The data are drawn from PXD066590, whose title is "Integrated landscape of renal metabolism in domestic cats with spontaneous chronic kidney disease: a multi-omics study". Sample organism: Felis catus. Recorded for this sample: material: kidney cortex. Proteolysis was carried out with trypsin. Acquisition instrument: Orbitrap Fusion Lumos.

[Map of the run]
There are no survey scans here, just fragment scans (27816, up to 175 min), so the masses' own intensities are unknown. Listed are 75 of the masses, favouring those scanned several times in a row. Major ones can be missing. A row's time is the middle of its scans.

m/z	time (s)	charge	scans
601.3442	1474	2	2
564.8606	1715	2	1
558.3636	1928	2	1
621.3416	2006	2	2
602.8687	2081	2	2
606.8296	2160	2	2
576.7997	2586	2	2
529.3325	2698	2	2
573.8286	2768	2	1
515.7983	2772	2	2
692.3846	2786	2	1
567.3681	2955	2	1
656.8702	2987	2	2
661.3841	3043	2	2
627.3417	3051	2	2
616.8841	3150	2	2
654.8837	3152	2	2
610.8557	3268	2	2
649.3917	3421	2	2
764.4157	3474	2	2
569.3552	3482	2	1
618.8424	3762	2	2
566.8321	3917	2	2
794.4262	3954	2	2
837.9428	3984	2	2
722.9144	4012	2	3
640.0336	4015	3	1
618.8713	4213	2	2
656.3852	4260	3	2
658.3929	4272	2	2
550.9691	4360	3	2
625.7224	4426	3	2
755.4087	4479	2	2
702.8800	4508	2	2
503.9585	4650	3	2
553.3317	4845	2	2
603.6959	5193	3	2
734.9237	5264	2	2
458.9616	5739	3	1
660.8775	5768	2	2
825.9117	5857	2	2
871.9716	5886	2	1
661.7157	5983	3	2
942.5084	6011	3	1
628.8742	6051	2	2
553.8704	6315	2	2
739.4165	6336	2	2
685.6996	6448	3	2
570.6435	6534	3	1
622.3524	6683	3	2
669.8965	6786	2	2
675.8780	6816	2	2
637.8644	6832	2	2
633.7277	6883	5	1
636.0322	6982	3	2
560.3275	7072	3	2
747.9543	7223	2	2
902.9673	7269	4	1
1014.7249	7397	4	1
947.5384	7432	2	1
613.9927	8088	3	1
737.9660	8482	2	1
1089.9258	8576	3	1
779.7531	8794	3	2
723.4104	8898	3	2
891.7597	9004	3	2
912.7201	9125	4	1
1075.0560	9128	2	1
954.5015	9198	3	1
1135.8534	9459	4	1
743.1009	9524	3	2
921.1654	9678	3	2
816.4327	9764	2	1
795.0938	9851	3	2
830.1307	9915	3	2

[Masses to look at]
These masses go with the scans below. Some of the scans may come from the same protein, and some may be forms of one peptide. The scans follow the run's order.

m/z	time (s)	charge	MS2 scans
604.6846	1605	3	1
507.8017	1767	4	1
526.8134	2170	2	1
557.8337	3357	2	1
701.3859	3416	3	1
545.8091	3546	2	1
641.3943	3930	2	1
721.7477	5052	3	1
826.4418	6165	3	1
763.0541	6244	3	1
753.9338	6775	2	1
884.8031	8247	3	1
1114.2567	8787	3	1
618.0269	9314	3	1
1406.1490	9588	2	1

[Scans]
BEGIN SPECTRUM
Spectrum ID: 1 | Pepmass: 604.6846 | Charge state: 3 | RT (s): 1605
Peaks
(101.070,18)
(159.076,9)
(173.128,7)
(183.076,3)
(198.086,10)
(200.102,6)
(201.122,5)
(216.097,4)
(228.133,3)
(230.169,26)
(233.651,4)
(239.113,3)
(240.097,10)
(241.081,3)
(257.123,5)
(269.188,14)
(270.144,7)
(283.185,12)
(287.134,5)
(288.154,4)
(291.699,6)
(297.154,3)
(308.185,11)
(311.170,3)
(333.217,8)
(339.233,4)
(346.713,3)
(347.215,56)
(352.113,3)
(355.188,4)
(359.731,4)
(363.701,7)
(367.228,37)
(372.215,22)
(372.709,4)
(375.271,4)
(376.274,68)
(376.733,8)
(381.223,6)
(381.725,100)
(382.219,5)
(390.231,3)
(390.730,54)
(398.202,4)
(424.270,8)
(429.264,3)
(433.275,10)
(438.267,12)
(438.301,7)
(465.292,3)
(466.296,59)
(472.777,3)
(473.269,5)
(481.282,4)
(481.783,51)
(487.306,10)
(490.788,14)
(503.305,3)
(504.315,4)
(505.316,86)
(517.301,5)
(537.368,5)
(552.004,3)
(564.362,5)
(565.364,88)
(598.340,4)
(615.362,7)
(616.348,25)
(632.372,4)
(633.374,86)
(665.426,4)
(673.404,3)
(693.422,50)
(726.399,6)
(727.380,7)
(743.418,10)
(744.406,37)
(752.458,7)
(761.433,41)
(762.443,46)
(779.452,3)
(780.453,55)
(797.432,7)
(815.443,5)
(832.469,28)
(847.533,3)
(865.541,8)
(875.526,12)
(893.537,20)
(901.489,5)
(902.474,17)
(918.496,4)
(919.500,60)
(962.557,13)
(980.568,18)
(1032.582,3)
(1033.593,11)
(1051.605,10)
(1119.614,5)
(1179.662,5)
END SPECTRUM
Match: [+229.1629]-HVVQSISAQQEK[+229.1629] [0.99]
Fragment matches:
381.725  b5-H2O++
565.364  b3
633.374  y3
505.316  y2
376.274  y1
919.500  y6
466.296  b2
347.215  b4++
780.453  b5
390.730  b5++
481.783  b7-H2O++
693.422  b4
762.443  b5-H2O
761.433  y4
744.406  y4-NH3
367.228  b1
832.469  y5
230.169  cleaved tag
616.348  y3-NH3
372.215  y4-H2O++
893.537  b6
980.568  b7
101.070  imm. Q
902.474  y6-NH3
490.788  b7++
962.557  b7-H2O
283.185  b3++
438.267  b6-H2O++
875.526  b6-H2O
1033.593  b8-H2O
308.185  y3-H2O++
1051.605  b8
743.418  y4-H2O
487.306  y2-H2O
198.086  int. QS-H2O
159.076  int. SA
865.541  a6
438.301  a2
615.362  y3-H2O
173.128  int. SI-CO
270.144  int. SIS-H2O
752.458  a5
200.102  int. AQ
381.223  y4++
901.489  y6-H2O
1179.662  b9
382.219  b5-NH3++
815.443  y5-NH3
1119.614  y8
537.368  a3
517.301  b8-H2O++
201.122  int. SI
287.134  int. SAQ
257.123  int. QQ
233.651  b2++
288.154  int. SIS
665.426  a4
216.097  int. QS
339.233  a1
372.709  y4-NH3++
228.133  int. VQ
1032.582  y7

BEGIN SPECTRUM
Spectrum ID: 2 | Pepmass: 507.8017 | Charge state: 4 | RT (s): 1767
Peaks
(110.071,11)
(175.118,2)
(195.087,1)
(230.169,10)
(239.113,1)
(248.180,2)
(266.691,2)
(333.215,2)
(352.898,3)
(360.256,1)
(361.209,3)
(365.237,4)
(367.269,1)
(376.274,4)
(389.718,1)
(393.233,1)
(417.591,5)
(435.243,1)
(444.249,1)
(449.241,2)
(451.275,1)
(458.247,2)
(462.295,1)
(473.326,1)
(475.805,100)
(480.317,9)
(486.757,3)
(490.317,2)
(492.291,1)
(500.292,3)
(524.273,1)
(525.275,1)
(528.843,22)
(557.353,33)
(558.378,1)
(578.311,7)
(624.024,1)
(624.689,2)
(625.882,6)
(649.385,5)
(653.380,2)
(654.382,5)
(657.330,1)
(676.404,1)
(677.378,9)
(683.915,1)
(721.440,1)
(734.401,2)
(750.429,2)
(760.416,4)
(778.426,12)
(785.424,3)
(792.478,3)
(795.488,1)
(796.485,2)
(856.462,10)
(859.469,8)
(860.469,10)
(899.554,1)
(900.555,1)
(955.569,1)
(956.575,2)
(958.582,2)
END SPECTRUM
Match: [+229.1629]-SFGGVTHGPPEK[+229.1629]K[+229.1629] [0.99]
Fragment matches:
557.353  y6++
528.843  y5++
778.426  b6
110.071  imm. H
230.169  cleaved tag
480.317  y4++
677.378  b5
578.311  b4
625.882  y7++
417.591  y7+++
649.385  a5
760.416  b6-H2O
376.274  y1
486.757  b8++
352.898  y5+++
458.247  b7++
750.429  a6
449.241  b7-H2O++
451.275  y8+++
367.269  y2++
676.404  y8++

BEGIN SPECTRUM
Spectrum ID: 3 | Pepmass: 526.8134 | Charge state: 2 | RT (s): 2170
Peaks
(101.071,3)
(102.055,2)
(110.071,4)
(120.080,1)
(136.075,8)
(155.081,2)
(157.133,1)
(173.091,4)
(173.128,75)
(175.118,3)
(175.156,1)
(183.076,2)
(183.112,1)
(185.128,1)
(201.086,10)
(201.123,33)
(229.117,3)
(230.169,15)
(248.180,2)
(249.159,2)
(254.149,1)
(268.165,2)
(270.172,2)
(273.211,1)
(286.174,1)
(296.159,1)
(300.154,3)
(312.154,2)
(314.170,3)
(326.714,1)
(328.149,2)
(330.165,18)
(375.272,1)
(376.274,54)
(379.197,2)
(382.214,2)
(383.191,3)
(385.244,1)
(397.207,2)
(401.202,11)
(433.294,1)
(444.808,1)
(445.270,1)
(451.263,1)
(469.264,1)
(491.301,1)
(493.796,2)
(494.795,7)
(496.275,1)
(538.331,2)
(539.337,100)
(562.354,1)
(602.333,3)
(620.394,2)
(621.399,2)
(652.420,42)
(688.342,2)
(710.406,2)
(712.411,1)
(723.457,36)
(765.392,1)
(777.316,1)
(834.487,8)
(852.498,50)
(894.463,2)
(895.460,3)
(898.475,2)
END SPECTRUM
Match: TVEALYK[+229.1629] [0.98]
Fragment matches:
539.337  y2
173.128  a2
376.274  y1
852.498  y5
652.420  y3
723.457  y4
201.123  b2
330.165  b3
230.169  cleaved tag
401.202  b4
201.086  int. EA
136.075  imm. Y
834.487  y5-H2O
173.091  int. EA-CO
300.154  int. VEA
383.191  b4-H2O
314.170  int. EAL
229.117  int. VE
183.076  int. EA-H2O
312.154  b3-H2O
102.055  imm. E
496.275  b5-H2O
157.133  int. AL-CO
183.112  b2-H2O
296.159  int. EAL-H2O
185.128  int. AL

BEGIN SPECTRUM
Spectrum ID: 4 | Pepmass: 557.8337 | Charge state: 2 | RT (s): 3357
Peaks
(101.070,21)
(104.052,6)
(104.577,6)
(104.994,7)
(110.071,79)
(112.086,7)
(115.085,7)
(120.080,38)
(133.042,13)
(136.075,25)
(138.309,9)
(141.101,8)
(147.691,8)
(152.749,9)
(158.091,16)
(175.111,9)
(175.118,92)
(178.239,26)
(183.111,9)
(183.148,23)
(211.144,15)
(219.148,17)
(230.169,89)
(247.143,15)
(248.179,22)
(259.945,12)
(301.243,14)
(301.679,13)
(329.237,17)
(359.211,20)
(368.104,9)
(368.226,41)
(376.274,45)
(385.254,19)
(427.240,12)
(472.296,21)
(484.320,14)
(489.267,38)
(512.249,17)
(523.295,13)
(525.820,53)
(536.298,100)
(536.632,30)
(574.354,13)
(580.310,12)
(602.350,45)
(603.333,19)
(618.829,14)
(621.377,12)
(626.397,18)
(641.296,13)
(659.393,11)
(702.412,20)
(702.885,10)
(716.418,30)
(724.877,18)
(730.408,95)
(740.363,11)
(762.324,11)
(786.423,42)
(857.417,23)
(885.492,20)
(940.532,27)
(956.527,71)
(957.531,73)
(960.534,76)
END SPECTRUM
Match: [+229.1629]-VC[+57.0215]LQPIR [0.95]
Fragment matches:
730.408  b4
175.118  y1
230.169  cleaved tag
602.350  b3
786.423  y6
368.226  y3-NH3
489.267  b2
101.070  imm. Q
702.412  a4
385.254  y3
626.397  y5
329.237  b1
158.091  y1-NH3
301.243  a1
133.042  imm. C(cam)
574.354  a3
112.086  imm. R-NH3

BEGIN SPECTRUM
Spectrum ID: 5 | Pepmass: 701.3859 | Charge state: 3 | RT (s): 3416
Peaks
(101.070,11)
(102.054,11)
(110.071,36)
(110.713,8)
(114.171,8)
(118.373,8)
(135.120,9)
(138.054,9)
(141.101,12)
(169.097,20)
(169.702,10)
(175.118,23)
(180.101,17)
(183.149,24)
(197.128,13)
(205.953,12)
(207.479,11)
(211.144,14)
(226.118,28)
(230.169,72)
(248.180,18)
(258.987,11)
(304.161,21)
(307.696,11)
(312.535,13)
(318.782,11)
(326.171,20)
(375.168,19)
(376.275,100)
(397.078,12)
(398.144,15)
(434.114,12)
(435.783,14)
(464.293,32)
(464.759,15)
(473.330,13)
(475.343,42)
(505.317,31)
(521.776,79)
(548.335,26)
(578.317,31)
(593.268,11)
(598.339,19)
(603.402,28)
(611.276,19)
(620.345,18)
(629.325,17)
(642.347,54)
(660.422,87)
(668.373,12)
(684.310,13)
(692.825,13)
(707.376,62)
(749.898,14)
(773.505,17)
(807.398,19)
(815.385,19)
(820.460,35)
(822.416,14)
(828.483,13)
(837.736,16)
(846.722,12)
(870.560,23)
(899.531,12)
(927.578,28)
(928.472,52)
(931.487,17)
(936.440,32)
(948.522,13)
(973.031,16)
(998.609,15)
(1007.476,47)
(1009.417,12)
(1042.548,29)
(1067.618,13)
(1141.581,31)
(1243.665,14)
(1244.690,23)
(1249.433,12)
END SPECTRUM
Match: LTHGDSPVEAPAGPLGQVK[+229.1629] [0.99]
Fragment matches:
376.275  y1
660.422  y4
230.169  cleaved tag
1007.476  b10
475.343  y2
110.071  imm. H
464.293  y7++
936.440  b9
927.578  y7
226.118  int. PAG
603.402  y3
548.335  y9++
870.560  y6
326.171  int. PVE
611.276  b6
807.398  b8
773.505  y5
998.609  y8
435.783  y6++
197.128  b2-H2O
101.070  imm. Q
593.268  b6-H2O
102.054  imm. E

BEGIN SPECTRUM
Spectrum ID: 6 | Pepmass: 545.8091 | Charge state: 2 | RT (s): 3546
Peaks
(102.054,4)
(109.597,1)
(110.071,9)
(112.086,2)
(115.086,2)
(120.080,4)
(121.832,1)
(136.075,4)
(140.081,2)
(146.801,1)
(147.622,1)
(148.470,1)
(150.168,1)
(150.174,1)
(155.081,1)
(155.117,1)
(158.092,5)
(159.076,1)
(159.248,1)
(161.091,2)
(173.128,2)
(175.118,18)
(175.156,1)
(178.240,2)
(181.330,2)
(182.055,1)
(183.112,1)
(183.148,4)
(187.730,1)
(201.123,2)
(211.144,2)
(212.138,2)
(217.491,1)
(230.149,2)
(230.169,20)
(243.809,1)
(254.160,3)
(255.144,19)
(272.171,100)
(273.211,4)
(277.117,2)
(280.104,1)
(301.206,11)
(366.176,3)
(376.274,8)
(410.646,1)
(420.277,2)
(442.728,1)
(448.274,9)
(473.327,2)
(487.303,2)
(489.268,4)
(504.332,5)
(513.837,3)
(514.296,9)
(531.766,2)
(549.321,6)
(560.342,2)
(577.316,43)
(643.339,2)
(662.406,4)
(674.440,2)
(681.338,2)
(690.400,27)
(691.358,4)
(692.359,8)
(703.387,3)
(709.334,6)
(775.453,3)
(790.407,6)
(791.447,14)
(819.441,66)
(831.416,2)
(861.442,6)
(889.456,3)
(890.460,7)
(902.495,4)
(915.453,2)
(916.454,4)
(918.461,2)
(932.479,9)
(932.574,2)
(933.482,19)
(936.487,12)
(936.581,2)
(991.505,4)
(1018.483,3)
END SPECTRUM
Match: [+229.1629]-AFEIEPR [0.99]
Fragment matches:
272.171  y2
819.441  b5
577.316  b3
690.400  b4
230.169  cleaved tag
255.144  y2-NH3
175.118  y1
791.447  a5
301.206  b1
514.296  y4
448.274  b2
790.407  y6
549.321  a3
158.092  y1-NH3
662.406  a4
120.080  imm. F
102.054  imm. E
273.211  a1
254.160  y2-H2O
643.339  y5
112.086  imm. R-NH3
277.117  int. FE
420.277  a2

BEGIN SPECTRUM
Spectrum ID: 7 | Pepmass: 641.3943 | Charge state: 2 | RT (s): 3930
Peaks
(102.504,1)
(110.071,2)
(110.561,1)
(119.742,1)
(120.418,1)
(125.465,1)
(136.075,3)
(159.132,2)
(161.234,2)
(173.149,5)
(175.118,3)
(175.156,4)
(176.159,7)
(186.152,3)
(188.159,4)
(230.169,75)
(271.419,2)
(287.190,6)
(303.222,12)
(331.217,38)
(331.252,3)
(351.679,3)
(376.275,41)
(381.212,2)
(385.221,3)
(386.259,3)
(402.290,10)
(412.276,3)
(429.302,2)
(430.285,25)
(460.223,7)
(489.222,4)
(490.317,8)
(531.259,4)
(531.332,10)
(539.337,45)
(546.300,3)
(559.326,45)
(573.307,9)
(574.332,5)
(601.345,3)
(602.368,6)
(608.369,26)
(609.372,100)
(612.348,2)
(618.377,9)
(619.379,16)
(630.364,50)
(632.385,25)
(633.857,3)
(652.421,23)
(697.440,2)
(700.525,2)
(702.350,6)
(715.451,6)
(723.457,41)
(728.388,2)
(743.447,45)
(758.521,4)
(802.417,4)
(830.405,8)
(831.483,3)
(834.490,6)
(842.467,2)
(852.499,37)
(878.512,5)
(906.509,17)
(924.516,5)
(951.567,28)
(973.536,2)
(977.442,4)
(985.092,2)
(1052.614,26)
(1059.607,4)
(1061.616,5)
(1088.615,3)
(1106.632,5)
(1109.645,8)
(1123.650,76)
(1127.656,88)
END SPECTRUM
Relative to scan 3, this peptide measures about 229.16 Da heavier. Recurring here: scan 3's y1, y2, y3, y4 and y5. Moved by the same mass: scan 3's b2 to 430.285, b3 to 559.326, b4 to 630.364.
Match: [+229.1629]-TVEALYK[+229.1629] [0.99]
Fragment matches:
230.169  cleaved tag
630.364  b4
539.337  y2
743.447  b5
559.326  b3
723.457  y4
376.275  y1
331.217  b1
852.499  y5
951.567  y6
632.385  parent-H2O++
430.285  b2
652.421  y3
906.509  b6
303.222  a1
402.290  a2
531.332  a3
715.451  a5
602.368  a4
834.490  y5-H2O
878.512  a6
136.075  imm. Y
412.276  b2-H2O
612.348  b4-H2O

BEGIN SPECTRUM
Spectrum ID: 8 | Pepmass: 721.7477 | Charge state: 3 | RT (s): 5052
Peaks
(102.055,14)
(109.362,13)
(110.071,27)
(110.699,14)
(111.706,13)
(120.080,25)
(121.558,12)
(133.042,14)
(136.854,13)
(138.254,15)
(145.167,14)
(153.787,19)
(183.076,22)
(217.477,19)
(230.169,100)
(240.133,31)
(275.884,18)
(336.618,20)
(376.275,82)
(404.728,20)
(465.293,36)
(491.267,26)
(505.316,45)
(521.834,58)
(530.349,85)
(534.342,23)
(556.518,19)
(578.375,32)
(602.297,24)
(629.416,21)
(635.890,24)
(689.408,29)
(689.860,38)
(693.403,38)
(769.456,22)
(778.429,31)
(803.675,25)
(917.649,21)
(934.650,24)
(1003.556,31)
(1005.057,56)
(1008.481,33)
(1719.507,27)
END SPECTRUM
Match: [+229.1629]-K[+229.1629]APSSLIDDC[+57.0215]IEK[+229.1629] [0.99]
Fragment matches:
230.169  cleaved tag
376.275  y1
521.834  b6++
505.316  y2
693.403  b9++
465.293  b5++
1008.481  y6
578.375  b7++
778.429  y4
635.890  b8++
133.042  imm. C(cam)
102.055  imm. E

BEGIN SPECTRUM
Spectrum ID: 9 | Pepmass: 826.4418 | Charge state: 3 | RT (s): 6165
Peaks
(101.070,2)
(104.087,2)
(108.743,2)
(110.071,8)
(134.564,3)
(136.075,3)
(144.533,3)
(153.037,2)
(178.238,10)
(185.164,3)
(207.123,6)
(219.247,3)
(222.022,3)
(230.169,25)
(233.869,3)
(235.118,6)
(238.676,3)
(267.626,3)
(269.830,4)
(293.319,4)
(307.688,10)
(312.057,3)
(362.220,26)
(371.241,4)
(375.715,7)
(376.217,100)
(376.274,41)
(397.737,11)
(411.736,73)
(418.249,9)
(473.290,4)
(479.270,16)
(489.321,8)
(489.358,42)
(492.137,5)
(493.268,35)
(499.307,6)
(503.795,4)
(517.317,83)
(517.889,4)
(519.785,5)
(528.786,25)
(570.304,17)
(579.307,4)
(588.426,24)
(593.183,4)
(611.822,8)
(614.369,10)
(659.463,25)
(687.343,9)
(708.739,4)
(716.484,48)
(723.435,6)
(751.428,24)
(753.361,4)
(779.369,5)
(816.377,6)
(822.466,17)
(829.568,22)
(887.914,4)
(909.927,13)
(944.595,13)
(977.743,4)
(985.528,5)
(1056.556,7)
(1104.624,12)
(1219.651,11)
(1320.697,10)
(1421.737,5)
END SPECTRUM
Match: [+229.1629]-STVPHAYATTDC[+57.0215]DLGAVLK[+229.1629] [0.99]
Fragment matches:
376.217  b5++
517.317  b3
411.736  b6++
716.484  y5
489.358  y2
376.274  y1
493.268  b7++
528.786  b8++
659.463  y4
230.169  cleaved tag
588.426  y3
751.428  b5
829.568  y6
822.466  b6
570.304  b9-H2O++
909.927  b15++
944.595  y7
1104.624  y8
1219.651  y9
1320.697  y10
614.369  b4
418.249  b2
687.343  b11++
489.321  a3
110.071  imm. H
1056.556  b8
723.435  a5
499.307  b3-H2O
207.123  int. PH-CO
235.118  int. PH
1421.737  y11
519.785  b8-H2O++
985.528  b7
492.137  int. TDC[+57.0215]D
579.307  b9++
136.075  imm. Y

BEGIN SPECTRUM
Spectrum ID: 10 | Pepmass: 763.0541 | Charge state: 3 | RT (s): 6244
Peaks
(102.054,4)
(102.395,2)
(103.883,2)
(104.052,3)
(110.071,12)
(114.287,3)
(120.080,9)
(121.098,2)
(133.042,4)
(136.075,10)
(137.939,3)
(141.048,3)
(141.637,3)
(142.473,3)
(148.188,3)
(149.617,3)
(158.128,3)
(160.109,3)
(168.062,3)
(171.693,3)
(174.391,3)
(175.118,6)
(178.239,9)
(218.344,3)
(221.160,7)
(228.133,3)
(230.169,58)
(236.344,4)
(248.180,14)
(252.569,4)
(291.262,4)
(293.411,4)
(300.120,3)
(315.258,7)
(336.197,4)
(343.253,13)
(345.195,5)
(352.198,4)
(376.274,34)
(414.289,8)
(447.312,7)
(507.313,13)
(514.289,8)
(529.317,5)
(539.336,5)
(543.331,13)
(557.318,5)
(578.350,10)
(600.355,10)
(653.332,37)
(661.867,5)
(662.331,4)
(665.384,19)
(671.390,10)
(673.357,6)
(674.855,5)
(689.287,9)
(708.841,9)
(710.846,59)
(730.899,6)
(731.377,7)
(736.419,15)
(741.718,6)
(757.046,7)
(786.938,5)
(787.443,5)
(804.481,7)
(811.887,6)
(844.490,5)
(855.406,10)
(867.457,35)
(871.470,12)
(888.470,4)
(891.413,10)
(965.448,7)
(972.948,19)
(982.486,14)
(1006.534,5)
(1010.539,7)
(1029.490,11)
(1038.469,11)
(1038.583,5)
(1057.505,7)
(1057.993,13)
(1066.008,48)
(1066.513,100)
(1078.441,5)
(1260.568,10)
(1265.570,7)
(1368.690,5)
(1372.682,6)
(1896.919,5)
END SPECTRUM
Match: [+229.1629]-LAEQAERYDDMAAAM[+15.9949]K[+229.1629] [0.95]
Fragment matches:
710.846  b10++
230.169  cleaved tag
653.332  b9++
867.457  y6
376.274  y1
972.948  y15++
665.384  y4
736.419  y5
982.486  y7
543.331  b3
343.253  b1
871.470  b6
1260.568  y9
136.075  imm. Y
671.390  b4
708.841  y10++
514.289  b7++
414.289  b2
757.046  parent-H2O+++
1010.539  b7-NH3
315.258  a1
741.718  parent-CH4SO+++
811.887  b12++
102.054  imm. E
104.052  imm. M

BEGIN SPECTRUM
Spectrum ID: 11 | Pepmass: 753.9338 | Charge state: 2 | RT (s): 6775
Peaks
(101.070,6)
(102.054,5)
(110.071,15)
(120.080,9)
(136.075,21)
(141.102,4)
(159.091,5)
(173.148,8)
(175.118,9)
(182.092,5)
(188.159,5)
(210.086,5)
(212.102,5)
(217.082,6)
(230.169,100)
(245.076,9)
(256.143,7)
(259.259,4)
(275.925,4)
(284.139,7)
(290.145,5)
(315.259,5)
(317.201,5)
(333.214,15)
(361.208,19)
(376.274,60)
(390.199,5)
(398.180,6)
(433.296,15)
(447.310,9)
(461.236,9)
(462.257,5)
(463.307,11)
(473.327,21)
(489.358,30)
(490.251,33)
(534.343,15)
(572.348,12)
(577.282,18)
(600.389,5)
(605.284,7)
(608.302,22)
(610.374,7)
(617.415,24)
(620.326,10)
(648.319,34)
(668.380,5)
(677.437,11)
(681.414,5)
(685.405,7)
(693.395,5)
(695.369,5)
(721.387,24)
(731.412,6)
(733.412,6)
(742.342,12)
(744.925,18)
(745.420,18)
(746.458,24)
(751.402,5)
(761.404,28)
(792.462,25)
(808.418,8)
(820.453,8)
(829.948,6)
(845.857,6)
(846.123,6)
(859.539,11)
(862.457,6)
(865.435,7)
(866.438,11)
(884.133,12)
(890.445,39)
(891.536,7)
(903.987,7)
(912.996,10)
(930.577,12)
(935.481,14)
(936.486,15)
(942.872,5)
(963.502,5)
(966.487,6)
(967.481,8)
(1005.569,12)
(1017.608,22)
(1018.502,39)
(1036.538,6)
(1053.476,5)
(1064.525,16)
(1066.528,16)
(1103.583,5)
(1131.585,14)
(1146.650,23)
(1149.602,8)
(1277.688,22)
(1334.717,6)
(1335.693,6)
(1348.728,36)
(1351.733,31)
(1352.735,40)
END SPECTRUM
Match: [+229.1629]-MESALEQLK[+229.1629] [0.99]
Fragment matches:
230.169  cleaved tag
376.274  y1
890.445  b6
1018.502  b7
648.319  b4
490.251  b2
489.358  y2
761.404  b5
746.458  y4
617.415  y3
1146.650  y8
1017.608  y7
361.208  b1
745.420  parent-NH3++
577.282  b3
744.925  parent-H2O++
333.214  a1
1131.585  b8
930.577  y6
859.539  y5
620.326  a4
101.070  imm. Q
733.412  a5
462.257  a2
102.054  imm. E
600.389  y3-NH3

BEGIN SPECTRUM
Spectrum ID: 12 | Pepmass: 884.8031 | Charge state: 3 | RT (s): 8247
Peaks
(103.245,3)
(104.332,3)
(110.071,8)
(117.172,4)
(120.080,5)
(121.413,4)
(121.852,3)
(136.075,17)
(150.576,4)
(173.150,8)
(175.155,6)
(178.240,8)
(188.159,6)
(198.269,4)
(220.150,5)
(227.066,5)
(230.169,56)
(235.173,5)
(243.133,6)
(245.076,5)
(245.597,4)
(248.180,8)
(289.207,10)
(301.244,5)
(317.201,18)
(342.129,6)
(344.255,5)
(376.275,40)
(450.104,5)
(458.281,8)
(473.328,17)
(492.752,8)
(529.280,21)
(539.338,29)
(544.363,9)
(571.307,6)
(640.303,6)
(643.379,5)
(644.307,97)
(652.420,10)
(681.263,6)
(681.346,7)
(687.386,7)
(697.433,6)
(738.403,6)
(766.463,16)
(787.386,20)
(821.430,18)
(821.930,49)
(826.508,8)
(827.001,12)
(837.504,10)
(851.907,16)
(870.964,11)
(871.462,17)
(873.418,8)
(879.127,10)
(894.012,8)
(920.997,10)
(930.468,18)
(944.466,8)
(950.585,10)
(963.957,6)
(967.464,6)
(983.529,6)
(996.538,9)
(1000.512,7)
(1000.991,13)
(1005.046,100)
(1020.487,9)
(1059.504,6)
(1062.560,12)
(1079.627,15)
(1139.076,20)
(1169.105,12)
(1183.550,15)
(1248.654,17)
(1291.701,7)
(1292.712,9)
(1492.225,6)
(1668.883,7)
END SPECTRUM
Match: [+229.1629]-SPDDPSRYITPDELANLYK[+229.1629] [0.99]
Fragment matches:
1005.046  y15++
644.307  b4
230.169  cleaved tag
376.275  y1
539.338  y2
529.280  b3
787.386  b12++
317.201  b1
136.075  imm. Y
851.907  b13++
766.463  y4
1079.627  y7
1000.991  b16++
1062.560  y16++
289.207  a1
879.127  parent-NH3+++
652.420  y3
837.504  y5
950.585  y6
996.538  y15-NH3++
1292.712  y9 M+1
492.752  b7++
1291.701  y9
681.346  b10++
967.464  b7-NH3
342.129  int. PDE
243.133  int. EL
245.076  int. DE
227.066  int. DE-H2O

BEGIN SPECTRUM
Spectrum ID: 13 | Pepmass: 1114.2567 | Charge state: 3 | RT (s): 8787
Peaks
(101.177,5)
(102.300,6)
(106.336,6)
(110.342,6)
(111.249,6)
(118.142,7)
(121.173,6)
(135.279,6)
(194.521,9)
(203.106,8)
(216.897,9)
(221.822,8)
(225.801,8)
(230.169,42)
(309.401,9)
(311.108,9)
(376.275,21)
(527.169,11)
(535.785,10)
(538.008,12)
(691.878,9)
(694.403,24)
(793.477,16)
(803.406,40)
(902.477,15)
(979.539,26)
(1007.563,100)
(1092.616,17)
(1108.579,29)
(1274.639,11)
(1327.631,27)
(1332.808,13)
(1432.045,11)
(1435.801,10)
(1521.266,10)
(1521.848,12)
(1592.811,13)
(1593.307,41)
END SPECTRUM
Match: [+229.1629]-ASNTAEVYFDGVRVPAENVLGEVGGGFK[+229.1629] [0.90]
Fragment matches:
1007.563  y18++
230.169  cleaved tag
803.406  b6
1108.579  parent-NH3+++
1327.631  b10
979.539  y8
694.403  y5
376.275  y1
1092.616  y9
793.477  y6
902.477  b7
1274.639  b22++

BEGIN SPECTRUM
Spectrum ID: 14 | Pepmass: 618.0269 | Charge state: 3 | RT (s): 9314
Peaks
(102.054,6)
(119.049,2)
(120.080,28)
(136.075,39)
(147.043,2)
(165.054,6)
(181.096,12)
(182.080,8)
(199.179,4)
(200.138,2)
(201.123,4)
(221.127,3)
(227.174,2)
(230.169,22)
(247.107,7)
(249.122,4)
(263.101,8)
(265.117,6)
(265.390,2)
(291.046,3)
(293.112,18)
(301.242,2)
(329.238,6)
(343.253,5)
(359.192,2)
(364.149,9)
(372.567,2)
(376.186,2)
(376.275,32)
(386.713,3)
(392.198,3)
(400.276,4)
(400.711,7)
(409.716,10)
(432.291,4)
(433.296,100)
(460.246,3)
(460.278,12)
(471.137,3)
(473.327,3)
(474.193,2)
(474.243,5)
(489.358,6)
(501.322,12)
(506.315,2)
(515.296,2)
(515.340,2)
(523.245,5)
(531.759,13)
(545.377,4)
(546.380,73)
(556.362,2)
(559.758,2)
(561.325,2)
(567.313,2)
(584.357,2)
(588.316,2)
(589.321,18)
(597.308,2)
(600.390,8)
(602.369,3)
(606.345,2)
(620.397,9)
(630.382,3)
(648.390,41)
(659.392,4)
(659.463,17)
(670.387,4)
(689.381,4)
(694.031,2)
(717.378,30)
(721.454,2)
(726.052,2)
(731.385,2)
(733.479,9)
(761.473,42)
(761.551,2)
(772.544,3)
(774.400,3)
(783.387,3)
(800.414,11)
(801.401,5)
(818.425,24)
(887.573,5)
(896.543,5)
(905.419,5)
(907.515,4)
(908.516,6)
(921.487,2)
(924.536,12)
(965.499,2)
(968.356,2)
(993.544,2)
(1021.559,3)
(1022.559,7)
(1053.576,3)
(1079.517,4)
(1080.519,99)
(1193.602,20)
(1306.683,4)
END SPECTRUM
Match: [+229.1629]-VMEQTFDLLIGK[+229.1629] [0.99]
Fragment matches:
433.296  y2
1080.519  b7
546.380  y3
376.275  y1
717.378  b4
120.080  imm. F
818.425  b5
230.169  cleaved tag
1193.602  b8
589.321  b3
659.463  y4
460.278  b2
800.414  b5-H2O
364.149  int. TFD
263.101  int. FD
102.054  imm. E
329.238  b1
887.573  y6
801.401  b5-NH3
1306.683  b9
199.179  int. LL-CO
689.381  a4
249.122  int. TF
772.544  y5
221.127  int. TF-CO
376.186  int. FDL
965.499  b6
561.325  a3
227.174  int. LL
301.242  a1

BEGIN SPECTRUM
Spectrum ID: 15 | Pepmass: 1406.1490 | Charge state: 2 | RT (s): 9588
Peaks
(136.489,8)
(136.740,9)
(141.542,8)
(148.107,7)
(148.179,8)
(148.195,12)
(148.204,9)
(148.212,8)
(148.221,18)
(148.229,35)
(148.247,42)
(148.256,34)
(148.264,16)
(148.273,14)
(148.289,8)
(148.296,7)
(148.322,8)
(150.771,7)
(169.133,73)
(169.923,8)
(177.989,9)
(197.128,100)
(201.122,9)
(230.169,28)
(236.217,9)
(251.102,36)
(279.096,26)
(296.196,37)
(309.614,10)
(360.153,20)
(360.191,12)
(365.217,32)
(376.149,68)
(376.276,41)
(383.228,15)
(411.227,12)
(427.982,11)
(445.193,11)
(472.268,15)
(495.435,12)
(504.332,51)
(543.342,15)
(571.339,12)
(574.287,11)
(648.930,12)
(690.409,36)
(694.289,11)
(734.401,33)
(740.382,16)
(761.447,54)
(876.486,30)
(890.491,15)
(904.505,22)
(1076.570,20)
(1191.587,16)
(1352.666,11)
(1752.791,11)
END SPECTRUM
Match: DYPVVSIEDPFDQDDWEAWQK[+229.1629] [0.99]
Fragment matches:
376.149  b3
761.447  y4
504.332  y2
376.276  y1
296.196  int. PVV
251.102  a2
690.409  y3
230.169  cleaved tag
279.096  b2
1076.570  y6
360.153  int. DPF
1191.587  y7
890.491  y5
383.228  int. PVVS
360.191  int. YPV
445.193  int. SIED
574.287  b5

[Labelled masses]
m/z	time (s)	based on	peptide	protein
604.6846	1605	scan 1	[+229.1629]-HVVQSISAQQEK[+229.1629]	ATP5PB
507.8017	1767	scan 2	[+229.1629]-SFGGVTHGPPEK[+229.1629]K[+229.1629]	ACADVL
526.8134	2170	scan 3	TVEALYK[+229.1629]	SLC25A3
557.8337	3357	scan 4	[+229.1629]-VC[+57.0215]LQPIR	PTPRF
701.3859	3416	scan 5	LTHGDSPVEAPAGPLGQVK[+229.1629]	ESYT1
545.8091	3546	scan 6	[+229.1629]-AFEIEPR	GIPC2
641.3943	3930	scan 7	[+229.1629]-TVEALYK[+229.1629]	SLC25A3
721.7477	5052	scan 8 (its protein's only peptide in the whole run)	[+229.1629]-K[+229.1629]APSSLIDDC[+57.0215]IEK[+229.1629]	TBC1D4 (rests on one peptide)
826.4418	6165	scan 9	[+229.1629]-STVPHAYATTDC[+57.0215]DLGAVLK[+229.1629]	PDHX
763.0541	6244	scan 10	[+229.1629]-LAEQAERYDDMAAAM[+15.9949]K[+229.1629]	YWHAB
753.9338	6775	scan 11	[+229.1629]-MESALEQLK[+229.1629]	TALDO1
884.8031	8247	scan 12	[+229.1629]-SPDDPSRYITPDELANLYK[+229.1629]	ENO1
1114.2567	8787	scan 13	[+229.1629]-ASNTAEVYFDGVRVPAENVLGEVGGGFK[+229.1629]	ACADVL
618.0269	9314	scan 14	[+229.1629]-VMEQTFDLLIGK[+229.1629]	ARG2
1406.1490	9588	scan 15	DYPVVSIEDPFDQDDWEAWQK[+229.1629]	ENO1

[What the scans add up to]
- Scans 2 and 13: 2 peptides of Very long-chain specific acyl-CoA dehydrogenase, mitochondrial (ACADVL, A0ABI7XMS7). These scans cover residues 287-299 and 304-331 of its 655 residues.
- Scans 12 and 15: 2 peptides of phosphopyruvate hydratase (ENO1, A0ABI8AHC4). These scans cover residues 263-281 and 286-306 of its 438 residues.